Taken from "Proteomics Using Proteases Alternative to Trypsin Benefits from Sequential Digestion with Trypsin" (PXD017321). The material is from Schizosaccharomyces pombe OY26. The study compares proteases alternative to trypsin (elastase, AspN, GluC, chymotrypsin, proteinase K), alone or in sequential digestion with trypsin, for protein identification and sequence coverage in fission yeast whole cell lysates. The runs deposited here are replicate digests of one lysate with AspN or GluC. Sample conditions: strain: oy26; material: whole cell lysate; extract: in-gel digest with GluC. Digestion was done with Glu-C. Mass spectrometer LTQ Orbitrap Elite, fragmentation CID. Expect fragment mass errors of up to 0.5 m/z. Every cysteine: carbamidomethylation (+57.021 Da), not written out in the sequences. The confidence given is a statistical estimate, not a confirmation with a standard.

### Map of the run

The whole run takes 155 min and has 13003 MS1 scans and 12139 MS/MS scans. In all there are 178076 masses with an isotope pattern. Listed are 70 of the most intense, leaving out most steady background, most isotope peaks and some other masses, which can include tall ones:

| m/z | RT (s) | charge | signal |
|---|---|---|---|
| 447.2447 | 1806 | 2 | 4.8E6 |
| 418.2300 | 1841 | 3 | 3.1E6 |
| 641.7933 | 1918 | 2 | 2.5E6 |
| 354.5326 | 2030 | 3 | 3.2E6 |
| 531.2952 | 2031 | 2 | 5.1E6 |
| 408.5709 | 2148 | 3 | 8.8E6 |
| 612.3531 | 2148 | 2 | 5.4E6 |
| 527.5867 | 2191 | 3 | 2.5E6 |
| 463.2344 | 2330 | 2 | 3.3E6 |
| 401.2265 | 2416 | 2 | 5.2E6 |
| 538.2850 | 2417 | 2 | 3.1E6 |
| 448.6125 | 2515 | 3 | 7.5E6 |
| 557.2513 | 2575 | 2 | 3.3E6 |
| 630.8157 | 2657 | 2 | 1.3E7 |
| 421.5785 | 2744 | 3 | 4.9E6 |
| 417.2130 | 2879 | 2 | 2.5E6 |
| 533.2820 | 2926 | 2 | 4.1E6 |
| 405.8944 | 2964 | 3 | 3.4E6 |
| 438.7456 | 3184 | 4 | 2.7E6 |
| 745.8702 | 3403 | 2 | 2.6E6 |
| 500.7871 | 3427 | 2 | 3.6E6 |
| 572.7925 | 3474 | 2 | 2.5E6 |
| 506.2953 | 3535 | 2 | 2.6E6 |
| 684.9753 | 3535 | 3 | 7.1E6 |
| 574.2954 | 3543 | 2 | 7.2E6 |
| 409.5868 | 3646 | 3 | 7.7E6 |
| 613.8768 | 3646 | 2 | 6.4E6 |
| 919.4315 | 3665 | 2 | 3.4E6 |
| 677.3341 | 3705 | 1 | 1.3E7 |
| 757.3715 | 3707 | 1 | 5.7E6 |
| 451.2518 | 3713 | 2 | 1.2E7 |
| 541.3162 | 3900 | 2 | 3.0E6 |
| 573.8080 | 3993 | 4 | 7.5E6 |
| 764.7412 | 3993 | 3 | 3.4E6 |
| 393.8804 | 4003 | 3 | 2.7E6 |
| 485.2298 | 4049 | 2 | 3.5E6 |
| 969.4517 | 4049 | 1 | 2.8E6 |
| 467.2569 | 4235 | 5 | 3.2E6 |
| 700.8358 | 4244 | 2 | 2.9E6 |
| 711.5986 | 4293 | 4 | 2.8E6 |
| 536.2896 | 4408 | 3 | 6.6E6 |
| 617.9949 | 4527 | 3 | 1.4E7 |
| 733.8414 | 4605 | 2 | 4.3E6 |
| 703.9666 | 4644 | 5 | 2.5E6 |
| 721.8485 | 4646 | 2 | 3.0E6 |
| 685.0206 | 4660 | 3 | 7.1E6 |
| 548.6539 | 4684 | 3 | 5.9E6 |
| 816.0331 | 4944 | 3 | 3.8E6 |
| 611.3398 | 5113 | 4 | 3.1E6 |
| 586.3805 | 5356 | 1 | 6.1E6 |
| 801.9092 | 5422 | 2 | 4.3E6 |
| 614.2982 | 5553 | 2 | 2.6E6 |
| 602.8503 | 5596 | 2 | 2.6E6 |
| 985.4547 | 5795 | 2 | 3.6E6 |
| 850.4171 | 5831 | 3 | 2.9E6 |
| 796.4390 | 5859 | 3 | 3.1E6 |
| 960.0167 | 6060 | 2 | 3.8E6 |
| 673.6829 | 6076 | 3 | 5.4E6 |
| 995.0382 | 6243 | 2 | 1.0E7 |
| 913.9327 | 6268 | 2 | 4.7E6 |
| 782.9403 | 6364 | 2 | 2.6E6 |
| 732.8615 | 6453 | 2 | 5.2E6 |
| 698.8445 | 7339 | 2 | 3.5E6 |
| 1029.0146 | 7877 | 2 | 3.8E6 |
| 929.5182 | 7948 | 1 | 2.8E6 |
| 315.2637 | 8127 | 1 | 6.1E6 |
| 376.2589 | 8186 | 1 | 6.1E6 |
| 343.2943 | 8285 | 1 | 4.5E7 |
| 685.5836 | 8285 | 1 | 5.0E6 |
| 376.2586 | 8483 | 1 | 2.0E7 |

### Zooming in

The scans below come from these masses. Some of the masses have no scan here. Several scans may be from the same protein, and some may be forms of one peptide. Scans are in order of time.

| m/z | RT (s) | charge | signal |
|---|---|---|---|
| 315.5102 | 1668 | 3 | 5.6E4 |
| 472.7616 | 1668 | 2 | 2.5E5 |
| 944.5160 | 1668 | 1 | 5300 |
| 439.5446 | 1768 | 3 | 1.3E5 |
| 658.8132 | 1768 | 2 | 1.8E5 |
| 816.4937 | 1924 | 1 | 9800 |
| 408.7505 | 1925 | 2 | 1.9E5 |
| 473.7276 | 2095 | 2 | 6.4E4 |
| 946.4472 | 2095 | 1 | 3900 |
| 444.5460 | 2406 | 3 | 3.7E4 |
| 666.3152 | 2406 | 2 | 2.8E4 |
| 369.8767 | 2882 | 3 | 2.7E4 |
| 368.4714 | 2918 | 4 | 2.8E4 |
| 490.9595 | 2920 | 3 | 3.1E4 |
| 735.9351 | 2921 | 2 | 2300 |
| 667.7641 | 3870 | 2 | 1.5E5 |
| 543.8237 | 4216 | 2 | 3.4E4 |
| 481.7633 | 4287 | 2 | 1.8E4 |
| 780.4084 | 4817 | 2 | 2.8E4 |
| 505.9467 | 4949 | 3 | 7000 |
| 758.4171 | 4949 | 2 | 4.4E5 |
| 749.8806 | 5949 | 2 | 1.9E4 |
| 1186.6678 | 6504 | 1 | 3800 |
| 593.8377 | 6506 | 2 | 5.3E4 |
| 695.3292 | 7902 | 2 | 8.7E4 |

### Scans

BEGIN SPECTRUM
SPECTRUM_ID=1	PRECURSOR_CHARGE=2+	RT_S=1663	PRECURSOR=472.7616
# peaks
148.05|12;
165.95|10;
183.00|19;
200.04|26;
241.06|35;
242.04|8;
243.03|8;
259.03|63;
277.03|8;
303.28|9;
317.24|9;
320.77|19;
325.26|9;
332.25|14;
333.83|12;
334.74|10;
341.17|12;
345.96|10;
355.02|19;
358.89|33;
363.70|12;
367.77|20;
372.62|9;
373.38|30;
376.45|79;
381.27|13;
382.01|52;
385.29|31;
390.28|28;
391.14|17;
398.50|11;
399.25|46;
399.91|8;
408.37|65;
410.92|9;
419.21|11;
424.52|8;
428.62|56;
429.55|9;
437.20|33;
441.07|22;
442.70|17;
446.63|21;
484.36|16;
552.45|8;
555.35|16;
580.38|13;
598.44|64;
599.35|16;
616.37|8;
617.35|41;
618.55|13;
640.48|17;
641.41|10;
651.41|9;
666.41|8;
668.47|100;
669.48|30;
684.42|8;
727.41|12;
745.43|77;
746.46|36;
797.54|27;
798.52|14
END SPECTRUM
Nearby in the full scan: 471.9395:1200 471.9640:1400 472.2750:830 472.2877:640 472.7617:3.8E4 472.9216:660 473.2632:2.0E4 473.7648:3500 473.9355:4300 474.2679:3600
Ion assignments:
* 148.05 = y1
* 277.03 = y2
* 390.28 = y3
* 617.35 = y5
* 745.43 = y6
* 373.38 = y6++
* 437.20 = y7++
* 200.04 = b2
* 484.36 = b4
* 555.35 = b5
* 668.47 = b6
* 797.54 = b7
* 399.25 = b7++
* 727.41 = y6-H2O
* 651.41 = b6-NH3
* 640.48 = a6
* 669.48 = b6 13C
* 746.46 = y6 13C
* 798.52 = b7 13C
Assignment: AQKRAIEE, probability 0.99

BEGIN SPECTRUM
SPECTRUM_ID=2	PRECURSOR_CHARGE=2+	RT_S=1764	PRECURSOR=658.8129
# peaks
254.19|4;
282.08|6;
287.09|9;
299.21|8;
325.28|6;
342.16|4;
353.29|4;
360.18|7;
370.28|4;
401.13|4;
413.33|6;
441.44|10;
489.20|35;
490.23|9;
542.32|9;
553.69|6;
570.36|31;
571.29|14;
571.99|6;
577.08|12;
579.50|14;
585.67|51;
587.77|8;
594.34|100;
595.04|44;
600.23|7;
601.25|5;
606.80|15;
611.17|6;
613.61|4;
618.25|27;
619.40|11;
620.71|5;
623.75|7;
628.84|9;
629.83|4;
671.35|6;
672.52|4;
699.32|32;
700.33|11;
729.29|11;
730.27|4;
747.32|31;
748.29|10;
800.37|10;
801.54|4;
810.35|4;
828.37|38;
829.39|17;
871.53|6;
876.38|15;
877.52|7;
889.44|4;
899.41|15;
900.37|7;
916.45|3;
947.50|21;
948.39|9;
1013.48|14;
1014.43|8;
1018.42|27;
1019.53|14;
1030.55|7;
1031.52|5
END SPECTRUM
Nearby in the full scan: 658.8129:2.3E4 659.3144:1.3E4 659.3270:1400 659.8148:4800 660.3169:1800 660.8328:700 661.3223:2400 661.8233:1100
Ion assignments:
* 489.20 = y4
* 618.25 = y5
* 747.32 = y6
* 876.38 = y7
* 947.50 = y8
* 1018.42 = y9
* 587.77 = y10++
* 299.21 = b3
* 370.28 = b4
* 570.36 = b6
* 699.32 = b7
* 828.37 = b8
* 899.41 = b9
* 1013.48 = b10
* 287.09 = y2-NH3
* 401.13 = y3-NH3
* 600.23 = y5-H2O
* 729.29 = y6-H2O
* 282.08 = b3-NH3
* 353.29 = b4-NH3
* 810.35 = b8-H2O
* 342.16 = a4
* 413.33 = a5
* 542.32 = a6
* 671.35 = a7
* 800.37 = a8
* 490.23 = y4 13C
* 571.29 = b6 13C
* 619.40 = y5 13C
* 700.33 = b7 13C
* 748.29 = y6 13C
* 829.39 = b8 13C
* 877.52 = y7 13C
* 900.37 = b9 13C
* 948.39 = y8 13C
* 1014.43 = b10 13C
* 1019.53 = y9 13C
Assignment: AARAAEEEANRE, probability 0.99

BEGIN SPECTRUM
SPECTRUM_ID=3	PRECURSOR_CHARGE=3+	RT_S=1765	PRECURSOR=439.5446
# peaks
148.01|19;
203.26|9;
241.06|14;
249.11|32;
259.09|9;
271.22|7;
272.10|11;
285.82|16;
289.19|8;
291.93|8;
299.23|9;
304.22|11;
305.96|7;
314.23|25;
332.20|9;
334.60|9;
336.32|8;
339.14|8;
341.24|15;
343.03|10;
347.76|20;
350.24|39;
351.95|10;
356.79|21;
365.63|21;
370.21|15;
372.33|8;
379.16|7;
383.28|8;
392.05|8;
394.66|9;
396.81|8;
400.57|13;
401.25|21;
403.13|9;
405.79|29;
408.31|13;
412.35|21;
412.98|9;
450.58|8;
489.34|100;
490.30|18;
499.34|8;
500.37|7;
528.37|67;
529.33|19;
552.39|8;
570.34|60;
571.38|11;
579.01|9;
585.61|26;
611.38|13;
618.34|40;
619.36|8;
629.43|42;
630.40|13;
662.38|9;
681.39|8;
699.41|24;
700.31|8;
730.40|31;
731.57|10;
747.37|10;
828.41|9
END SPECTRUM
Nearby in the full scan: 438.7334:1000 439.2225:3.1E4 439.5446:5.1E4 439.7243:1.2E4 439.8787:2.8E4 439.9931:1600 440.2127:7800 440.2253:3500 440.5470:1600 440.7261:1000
The same neutral mass as scan 2, in a different charge state and at about the same time. The peaks in common include that scan's b3, b4, b6, b7, b8, y4, y5 and y6.
Ion assignments:
* 148.01 = y1
* 304.22 = y2
* 489.34 = y4
* 618.34 = y5
* 747.37 = y6
* 299.23 = b3
* 370.21 = b4
* 570.34 = b6
* 285.82 = b6++
* 699.41 = b7
* 350.24 = b7++
* 828.41 = b8
* 585.61 = b11++
* 401.25 = y3-NH3
* 681.39 = b7-H2O
* 271.22 = a3
* 490.30 = y4 13C
* 571.38 = b6 13C
* 619.36 = y5 13C
* 700.31 = b7 13C
Assignment: AARAAEEEANRE, probability 0.95

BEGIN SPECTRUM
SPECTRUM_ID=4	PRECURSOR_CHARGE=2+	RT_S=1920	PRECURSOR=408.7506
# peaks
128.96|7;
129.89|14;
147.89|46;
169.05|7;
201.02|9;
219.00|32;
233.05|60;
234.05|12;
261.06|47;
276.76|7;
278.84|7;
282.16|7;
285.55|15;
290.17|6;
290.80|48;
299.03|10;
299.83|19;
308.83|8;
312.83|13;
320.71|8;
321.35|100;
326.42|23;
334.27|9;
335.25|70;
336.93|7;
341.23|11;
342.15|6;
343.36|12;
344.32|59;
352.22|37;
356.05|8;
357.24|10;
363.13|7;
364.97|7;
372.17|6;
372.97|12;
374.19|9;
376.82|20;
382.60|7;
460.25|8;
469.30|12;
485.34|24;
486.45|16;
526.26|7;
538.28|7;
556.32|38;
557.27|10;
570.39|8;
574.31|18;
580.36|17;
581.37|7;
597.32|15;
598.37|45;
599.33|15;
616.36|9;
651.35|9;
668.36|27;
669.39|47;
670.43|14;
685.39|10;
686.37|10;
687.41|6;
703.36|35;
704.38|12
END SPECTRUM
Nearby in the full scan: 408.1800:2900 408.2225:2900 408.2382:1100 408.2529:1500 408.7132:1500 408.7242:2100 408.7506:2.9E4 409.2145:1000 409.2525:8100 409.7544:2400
Ion assignments:
* 147.89 = y1
* 219.00 = y2
* 460.25 = y4
* 616.36 = y5
* 308.83 = y5++
* 703.36 = y6
* 352.22 = y6++
* 357.24 = b3
* 485.34 = b4
* 598.37 = b5
* 669.39 = b6
* 335.25 = b6++
* 685.39 = y6-H2O
* 580.36 = b5-H2O
* 651.35 = b6-H2O
* 570.39 = a5
* 201.02 = b2 or y2-H2O
* 299.83 = b5++ or y5-H2O++
* 670.43 = b6 13C
* 704.38 = y6 13C
Assignment: ISRKLAE, probability 0.99

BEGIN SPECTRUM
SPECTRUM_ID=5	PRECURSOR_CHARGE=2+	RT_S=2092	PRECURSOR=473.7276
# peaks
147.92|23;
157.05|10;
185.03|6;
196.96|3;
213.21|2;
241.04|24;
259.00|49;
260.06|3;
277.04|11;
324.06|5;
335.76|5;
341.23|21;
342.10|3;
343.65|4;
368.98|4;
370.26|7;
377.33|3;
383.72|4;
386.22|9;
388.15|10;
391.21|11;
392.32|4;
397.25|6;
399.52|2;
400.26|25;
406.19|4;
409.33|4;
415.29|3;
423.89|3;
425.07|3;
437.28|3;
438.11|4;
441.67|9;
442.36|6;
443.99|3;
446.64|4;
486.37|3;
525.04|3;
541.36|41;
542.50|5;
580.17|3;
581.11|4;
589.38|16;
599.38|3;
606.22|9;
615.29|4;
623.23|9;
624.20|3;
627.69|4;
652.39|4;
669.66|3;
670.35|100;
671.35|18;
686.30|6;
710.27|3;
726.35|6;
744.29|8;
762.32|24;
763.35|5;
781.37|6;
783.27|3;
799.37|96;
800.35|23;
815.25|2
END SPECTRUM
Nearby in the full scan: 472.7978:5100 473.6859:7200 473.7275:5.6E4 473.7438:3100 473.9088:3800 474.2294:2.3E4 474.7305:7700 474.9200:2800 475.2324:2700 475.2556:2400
Ion assignments:
* 147.92 = y1
* 277.04 = y2
* 406.19 = y3
* 606.22 = y5
* 762.32 = y6
* 185.03 = b2
* 341.23 = b3
* 541.36 = b5
* 670.35 = b6
* 799.37 = b7
* 400.26 = b7++
* 388.15 = y3-H2O
* 744.29 = y6-H2O
* 652.39 = b6-H2O
* 781.37 = b7-H2O
* 157.05 = a2
* 542.50 = b5 13C
* 671.35 = b6 13C
* 763.35 = y6 13C
* 800.35 = b7 13C
Assignment: AIREAEEE, probability 0.99

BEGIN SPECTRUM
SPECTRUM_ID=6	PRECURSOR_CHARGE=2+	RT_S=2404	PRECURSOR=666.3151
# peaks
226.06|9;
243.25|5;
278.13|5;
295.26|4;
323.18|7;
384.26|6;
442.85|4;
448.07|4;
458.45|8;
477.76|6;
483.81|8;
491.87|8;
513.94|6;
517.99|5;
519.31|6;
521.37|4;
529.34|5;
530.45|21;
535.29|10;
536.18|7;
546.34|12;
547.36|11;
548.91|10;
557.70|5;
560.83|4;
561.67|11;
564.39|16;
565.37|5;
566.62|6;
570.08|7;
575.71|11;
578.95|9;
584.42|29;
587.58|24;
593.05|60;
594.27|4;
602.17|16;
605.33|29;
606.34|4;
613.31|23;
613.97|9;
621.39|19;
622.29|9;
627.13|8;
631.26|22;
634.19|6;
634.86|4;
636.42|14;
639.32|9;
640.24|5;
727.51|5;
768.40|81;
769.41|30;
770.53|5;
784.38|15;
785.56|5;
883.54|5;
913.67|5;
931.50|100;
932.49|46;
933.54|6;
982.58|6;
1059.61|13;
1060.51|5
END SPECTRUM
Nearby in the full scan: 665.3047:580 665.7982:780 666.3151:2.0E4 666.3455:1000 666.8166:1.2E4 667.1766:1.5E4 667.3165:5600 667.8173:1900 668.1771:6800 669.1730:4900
Ion assignments:
* 605.33 = y5
* 768.40 = y6
* 931.50 = y7
* 1059.61 = y8
* 530.45 = y8++
* 587.58 = y9++
* 564.39 = b5
* 727.51 = b6
* 883.54 = b7
* 982.58 = b8
* 593.05 = b10++
* 384.26 = b4-NH3
* 546.34 = b5-H2O
* 565.37 = b5 13C
* 606.34 = y5 13C
* 769.41 = y6 13C
* 932.49 = y7 13C
* 1060.51 = y8 13C
Assignment: ASNKYYRVSDE, probability 0.99

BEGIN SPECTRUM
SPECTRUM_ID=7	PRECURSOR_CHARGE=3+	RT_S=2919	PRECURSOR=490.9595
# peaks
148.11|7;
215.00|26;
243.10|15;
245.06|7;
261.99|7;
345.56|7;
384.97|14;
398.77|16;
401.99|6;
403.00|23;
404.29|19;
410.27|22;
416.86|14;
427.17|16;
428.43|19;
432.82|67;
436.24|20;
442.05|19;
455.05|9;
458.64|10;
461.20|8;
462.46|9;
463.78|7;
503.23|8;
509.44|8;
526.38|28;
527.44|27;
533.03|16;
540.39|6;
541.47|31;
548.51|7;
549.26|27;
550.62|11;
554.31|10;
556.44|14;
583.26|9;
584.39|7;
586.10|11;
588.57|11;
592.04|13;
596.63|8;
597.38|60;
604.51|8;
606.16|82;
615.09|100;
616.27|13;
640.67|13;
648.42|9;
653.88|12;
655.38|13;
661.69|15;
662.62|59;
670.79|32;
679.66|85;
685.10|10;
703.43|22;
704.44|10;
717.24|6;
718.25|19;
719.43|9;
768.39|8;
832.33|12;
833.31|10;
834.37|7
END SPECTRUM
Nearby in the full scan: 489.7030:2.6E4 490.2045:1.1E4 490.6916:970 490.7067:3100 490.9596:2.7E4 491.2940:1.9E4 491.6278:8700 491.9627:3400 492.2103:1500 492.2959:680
Ion assignments:
* 148.11 = y1
* 503.23 = y4
* 703.43 = y6
* 615.09 = y10++
* 679.66 = y11++
* 768.39 = b6
* 384.97 = b6++
* 428.43 = b7++
* 549.26 = b9++
* 606.16 = b10++
* 662.62 = b11++
* 463.78 = y8-H2O++
* 509.44 = b4-H2O
* 243.10 = b2 or y2-H2O
* 704.44 = y6 13C
Assignment: IEQRLKSIKNIE, probability 0.99

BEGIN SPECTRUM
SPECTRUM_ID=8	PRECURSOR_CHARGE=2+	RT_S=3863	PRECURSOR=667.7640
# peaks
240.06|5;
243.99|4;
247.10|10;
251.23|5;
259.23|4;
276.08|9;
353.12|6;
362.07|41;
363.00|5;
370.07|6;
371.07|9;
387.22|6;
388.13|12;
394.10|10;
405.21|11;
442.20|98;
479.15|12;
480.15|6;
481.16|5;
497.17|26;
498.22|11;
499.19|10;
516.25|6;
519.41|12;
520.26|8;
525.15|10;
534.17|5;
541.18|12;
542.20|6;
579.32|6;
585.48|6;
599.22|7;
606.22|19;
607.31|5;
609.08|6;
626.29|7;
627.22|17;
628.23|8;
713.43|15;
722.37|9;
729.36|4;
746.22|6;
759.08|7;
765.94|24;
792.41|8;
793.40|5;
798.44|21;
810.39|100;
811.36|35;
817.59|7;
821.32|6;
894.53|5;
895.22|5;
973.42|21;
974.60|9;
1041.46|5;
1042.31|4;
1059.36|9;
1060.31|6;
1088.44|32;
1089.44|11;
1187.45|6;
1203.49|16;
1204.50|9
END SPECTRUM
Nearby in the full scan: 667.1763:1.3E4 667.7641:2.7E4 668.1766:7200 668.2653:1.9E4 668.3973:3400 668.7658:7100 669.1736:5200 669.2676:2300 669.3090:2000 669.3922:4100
Ion assignments:
* 276.08 = y2
* 405.21 = y3
* 519.41 = y4
* 606.22 = y5
* 810.39 = y7
* 973.42 = y8
* 1088.44 = y9
* 1203.49 = y10
* 247.10 = b2
* 362.07 = b3
* 525.15 = b4
* 729.36 = b6
* 1059.36 = b9
* 1187.45 = b10
* 259.23 = y2-NH3
* 387.22 = y3-H2O
* 388.13 = y3-NH3
* 792.41 = y7-H2O
* 1041.46 = b9-H2O
* 497.17 = a4
* 363.00 = b3 13C
* 607.31 = y5 13C
* 811.36 = y7 13C
* 974.60 = y8 13C
* 1060.31 = b9 13C
* 1089.44 = y9 13C
* 1204.50 = y10 13C
Assignment: MDDYFGSNEKE, probability 0.99

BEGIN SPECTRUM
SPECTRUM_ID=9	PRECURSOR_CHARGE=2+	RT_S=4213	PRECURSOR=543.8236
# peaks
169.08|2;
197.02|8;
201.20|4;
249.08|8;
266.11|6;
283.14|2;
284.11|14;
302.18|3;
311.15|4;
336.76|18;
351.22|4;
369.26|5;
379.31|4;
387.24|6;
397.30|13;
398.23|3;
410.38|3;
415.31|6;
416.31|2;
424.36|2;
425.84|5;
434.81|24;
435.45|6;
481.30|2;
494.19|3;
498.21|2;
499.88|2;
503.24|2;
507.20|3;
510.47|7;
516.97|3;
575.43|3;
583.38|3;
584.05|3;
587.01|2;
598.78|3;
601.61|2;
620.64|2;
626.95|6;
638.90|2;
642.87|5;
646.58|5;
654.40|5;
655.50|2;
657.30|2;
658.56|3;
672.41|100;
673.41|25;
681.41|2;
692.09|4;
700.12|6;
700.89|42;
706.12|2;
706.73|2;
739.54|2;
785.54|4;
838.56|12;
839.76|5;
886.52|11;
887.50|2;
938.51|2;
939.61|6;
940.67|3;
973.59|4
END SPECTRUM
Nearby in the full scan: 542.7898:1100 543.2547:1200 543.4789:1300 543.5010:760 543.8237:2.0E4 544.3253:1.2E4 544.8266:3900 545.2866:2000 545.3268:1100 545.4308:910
Ion assignments:
* 249.08 = y2
* 575.43 = y5
* 672.41 = y6
* 336.76 = y6++
* 785.54 = y7
* 886.52 = y8
* 973.59 = y9
* 201.20 = b2
* 302.18 = b3
* 415.31 = b4
* 739.54 = b7
* 838.56 = b8
* 939.61 = b9
* 654.40 = y6-H2O
* 434.81 = y8-H2O++
* 284.11 = b3-H2O
* 397.30 = b4-H2O
* 387.24 = a4
* 398.23 = b4-H2O 13C
* 416.31 = b4 13C
* 655.50 = y6-H2O 13C
* 673.41 = y6 13C
* 839.76 = b8 13C
* 887.50 = y8 13C
* 940.67 = b9 13C
Assignment: ISTIPKVVTE, probability 0.99

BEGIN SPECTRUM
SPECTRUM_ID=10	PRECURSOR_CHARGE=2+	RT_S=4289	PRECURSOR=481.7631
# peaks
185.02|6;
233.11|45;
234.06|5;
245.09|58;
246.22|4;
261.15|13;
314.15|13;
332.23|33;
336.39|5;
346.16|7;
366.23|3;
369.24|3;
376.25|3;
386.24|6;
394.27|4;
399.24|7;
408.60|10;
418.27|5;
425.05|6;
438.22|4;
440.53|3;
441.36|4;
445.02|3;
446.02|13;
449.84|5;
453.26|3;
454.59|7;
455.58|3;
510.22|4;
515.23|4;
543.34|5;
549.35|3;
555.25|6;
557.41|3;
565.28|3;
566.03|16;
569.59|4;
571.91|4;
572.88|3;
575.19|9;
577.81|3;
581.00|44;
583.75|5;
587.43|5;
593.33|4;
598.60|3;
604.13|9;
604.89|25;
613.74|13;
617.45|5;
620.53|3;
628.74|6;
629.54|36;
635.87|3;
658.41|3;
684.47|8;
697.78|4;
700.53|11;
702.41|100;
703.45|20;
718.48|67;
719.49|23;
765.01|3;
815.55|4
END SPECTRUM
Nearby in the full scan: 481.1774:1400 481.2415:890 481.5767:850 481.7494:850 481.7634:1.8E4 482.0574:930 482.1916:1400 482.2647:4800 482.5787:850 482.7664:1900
Ion assignments:
* 245.09 = y2
* 346.16 = y3
* 587.43 = y5
* 702.41 = y6
* 261.15 = b2
* 376.25 = b3
* 617.45 = b5
* 718.48 = b6
* 700.53 = b6-H2O
* 233.11 = a2
* 408.60 = y7++ or b7++
* 703.45 = y6 13C
* 719.49 = b6 13C
Assignment: FIDKLTPE, probability 0.99

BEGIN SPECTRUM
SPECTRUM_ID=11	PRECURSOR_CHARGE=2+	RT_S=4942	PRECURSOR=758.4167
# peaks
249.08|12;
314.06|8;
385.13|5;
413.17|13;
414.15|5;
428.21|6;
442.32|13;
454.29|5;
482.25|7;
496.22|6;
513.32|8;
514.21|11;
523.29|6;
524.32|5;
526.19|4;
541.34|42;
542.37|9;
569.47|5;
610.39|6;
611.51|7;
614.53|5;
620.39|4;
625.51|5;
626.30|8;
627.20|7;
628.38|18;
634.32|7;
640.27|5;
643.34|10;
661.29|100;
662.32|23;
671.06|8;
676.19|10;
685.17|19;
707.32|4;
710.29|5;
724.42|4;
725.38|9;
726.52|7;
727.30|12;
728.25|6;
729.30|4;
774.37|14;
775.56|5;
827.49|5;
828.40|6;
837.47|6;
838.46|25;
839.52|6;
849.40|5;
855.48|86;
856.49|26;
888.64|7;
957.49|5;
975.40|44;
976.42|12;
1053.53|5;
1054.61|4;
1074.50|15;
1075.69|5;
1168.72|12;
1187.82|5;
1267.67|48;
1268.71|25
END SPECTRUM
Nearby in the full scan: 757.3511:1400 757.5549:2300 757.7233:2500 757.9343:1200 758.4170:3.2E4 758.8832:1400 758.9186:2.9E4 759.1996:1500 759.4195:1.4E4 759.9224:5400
Ion assignments:
* 249.08 = y2
* 661.29 = y6
* 774.37 = y7
* 975.40 = y9
* 1074.50 = y10
* 442.32 = b4
* 541.34 = b5
* 628.38 = b6
* 855.48 = b8
* 1053.53 = b10
* 1168.72 = b11
* 1267.67 = b12
* 643.34 = y6-H2O
* 957.49 = y9-H2O
* 523.29 = b5-H2O
* 610.39 = b6-H2O
* 724.42 = b7-H2O
* 725.38 = b7-NH3
* 837.47 = b8-H2O
* 838.46 = b8-NH3
* 513.32 = a5
* 827.49 = a8
* 542.37 = b5 13C
* 662.32 = y6 13C
* 775.56 = y7 13C
* 839.52 = b8-NH3 13C
* 856.49 = b8 13C
* 976.42 = y9 13C
* 1054.61 = b10 13C
* 1075.69 = y10 13C
* 1268.71 = b12 13C
Assignment: SKIIVSNLPTDVTE, probability 0.99

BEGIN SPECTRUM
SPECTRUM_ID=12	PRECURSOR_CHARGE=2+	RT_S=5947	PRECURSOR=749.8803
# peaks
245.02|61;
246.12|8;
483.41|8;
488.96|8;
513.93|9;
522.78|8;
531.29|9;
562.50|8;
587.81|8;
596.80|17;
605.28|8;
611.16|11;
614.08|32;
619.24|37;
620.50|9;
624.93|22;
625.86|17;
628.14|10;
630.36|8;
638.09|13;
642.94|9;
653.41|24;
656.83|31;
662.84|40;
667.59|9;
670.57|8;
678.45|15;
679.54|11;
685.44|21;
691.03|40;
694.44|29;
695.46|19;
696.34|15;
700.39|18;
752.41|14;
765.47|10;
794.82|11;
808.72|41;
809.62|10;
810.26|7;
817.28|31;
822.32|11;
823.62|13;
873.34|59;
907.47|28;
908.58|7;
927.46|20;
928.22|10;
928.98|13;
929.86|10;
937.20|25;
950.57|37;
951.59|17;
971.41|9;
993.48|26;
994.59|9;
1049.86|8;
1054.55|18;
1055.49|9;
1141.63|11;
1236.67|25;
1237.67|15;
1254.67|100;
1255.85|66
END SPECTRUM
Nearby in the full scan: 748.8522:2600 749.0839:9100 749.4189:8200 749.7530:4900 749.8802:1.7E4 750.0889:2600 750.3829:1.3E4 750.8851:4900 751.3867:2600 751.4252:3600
Ion assignments:
* 245.02 = y2
* 642.94 = y11++
* 700.39 = y12++
* 907.47 = b8
* 1054.55 = b9
* 1141.63 = b10
* 1254.67 = b11
* 562.50 = b10-H2O++
* 1236.67 = b11-H2O
* 908.58 = b8 13C
* 1055.49 = b9 13C
* 1255.85 = b11 13C
Assignment: [Acetyl]-GDISKHNIFSLPE, probability 0.99

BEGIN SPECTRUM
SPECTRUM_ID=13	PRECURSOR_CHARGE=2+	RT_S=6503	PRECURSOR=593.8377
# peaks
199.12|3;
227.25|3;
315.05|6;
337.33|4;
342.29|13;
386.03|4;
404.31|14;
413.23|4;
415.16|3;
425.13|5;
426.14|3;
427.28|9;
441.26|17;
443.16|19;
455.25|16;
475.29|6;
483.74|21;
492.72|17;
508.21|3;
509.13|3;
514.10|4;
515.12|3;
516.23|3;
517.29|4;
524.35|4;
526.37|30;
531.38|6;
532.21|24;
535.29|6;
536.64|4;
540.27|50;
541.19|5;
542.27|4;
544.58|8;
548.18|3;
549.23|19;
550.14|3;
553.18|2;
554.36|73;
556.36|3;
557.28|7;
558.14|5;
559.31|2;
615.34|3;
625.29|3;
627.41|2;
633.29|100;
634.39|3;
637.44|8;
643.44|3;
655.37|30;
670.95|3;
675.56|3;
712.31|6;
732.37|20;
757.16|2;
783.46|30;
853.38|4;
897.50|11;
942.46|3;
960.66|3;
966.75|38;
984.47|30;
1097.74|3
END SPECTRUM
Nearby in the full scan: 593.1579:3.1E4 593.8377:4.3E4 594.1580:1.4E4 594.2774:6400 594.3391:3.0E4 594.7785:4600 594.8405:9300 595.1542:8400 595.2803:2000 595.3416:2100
Ion assignments:
* 404.31 = y4
* 475.29 = y5
* 532.21 = y6
* 633.29 = y7
* 732.37 = y8
* 227.25 = b2
* 342.29 = b3
* 455.25 = b4
* 554.36 = b5
* 655.37 = b6
* 712.31 = b7
* 783.46 = b8
* 897.50 = b9
* 984.47 = b10
* 1097.74 = b11
* 615.34 = y7-H2O
* 942.46 = y10-H2O
* 637.44 = b6-H2O
* 199.12 = a2
* 427.28 = a4
* 526.37 = a5
* 627.41 = a6
* 634.39 = y7 13C
Assignment: LIDIVTGANSLA, probability 0.99

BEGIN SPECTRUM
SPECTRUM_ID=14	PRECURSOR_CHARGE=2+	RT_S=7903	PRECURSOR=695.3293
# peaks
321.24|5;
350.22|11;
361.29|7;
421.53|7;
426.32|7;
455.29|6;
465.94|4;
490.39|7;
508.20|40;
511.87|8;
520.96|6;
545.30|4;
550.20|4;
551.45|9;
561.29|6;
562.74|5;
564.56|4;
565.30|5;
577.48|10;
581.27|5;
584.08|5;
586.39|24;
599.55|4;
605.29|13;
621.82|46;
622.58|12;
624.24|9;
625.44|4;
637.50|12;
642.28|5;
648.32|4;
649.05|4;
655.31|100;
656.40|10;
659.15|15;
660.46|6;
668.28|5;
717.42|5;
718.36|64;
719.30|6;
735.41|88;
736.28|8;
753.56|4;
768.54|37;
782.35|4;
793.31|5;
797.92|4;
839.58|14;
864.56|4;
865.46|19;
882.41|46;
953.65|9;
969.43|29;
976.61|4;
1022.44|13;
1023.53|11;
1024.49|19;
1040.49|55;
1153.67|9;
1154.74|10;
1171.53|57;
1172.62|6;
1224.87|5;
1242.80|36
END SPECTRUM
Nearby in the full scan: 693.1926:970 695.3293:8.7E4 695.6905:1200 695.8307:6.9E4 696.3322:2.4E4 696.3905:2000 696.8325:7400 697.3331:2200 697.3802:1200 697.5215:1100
Ion assignments:
* 350.22 = y3
* 508.20 = y5
* 655.31 = y6
* 768.54 = y7
* 839.58 = y8
* 953.65 = y9
* 1024.49 = y10
* 1171.53 = y11
* 551.45 = b5
* 735.41 = b7
* 882.41 = b8
* 969.43 = b9
* 1040.49 = b10
* 605.29 = b6-NH3
* 717.42 = b7-H2O
* 718.36 = b7-NH3
* 864.56 = b8-H2O
* 865.46 = b8-NH3
* 1022.44 = b10-H2O
* 1153.67 = b11-H2O or y11-H2O
* 1242.80 = y12 or b12
* 656.40 = y6 13C
* 719.30 = b7-NH3 13C
* 736.28 = b7 13C
* 1172.62 = y11 13C
Assignment: FAFANAIFSAMAE, probability 0.90 / FFAANAIFSAMAE, probability 0.05
The peaks leave doubt about the order of one residue pair.

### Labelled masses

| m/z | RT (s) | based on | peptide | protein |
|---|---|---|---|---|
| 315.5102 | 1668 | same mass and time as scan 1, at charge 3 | AQKRAIEE | tif32 |
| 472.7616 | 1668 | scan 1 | AQKRAIEE | tif32 |
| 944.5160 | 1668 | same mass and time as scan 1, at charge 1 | AQKRAIEE | tif32 |
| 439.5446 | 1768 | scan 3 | AARAAEEEANRE | tif32 |
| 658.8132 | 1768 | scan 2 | AARAAEEEANRE | tif32 |
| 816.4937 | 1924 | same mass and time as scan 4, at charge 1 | ISRKLAE | tif32 |
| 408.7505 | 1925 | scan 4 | ISRKLAE | tif32 |
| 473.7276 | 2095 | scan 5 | AIREAEEE | tif32 |
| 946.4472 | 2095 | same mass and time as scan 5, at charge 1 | AIREAEEE | tif32 |
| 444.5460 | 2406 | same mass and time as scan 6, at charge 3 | ASNKYYRVSDE | atp3 |
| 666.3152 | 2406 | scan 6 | ASNKYYRVSDE | atp3 |
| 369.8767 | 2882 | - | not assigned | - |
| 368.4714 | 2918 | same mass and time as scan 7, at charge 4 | IEQRLKSIKNIE | atp3 |
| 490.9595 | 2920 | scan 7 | IEQRLKSIKNIE | atp3 |
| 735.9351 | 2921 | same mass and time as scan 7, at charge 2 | IEQRLKSIKNIE | atp3 |
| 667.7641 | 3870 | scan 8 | MDDYFGSNEKE | mlo3 |
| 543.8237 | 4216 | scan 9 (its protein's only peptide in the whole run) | ISTIPKVVTE | SPAC24C9.02c (rests on one peptide) |
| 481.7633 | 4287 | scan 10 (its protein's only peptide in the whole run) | FIDKLTPE | SPCC965.06 (rests on one peptide) |
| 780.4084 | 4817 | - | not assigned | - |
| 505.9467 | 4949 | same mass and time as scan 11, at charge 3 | SKIIVSNLPTDVTE | mlo3 |
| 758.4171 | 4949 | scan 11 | SKIIVSNLPTDVTE | mlo3 |
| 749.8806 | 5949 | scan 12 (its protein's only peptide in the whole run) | [Acetyl]-GDISKHNIFSLPE | vms1 (rests on one peptide) |
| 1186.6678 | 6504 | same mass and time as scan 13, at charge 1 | LIDIVTGANSLA | atp3 |
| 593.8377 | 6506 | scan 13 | LIDIVTGANSLA | atp3 |
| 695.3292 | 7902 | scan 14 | FAFANAIFSAMAE | atp3 |

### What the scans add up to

- Scans 1, 2, 3, 4 and 5: 4 peptides of Eukaryotic translation initiation factor 3 subunit A (tif32, O74760). These scans cover residues 789-808, 815-822 and 856-862 of its 932 residues.
- Scans 6, 7, 13 and 14: 4 peptides of ATP synthase subunit gamma, mitochondrial (atp3, O74754). These scans cover residues 37-48, 71-81, 235-247 and 290-301 of its 301 residues.
- Scans 8 and 11: 2 peptides of mRNA export protein mlo3 (mlo3, Q09330). These scans cover residues 55-68 and 189-199 of its 199 residues.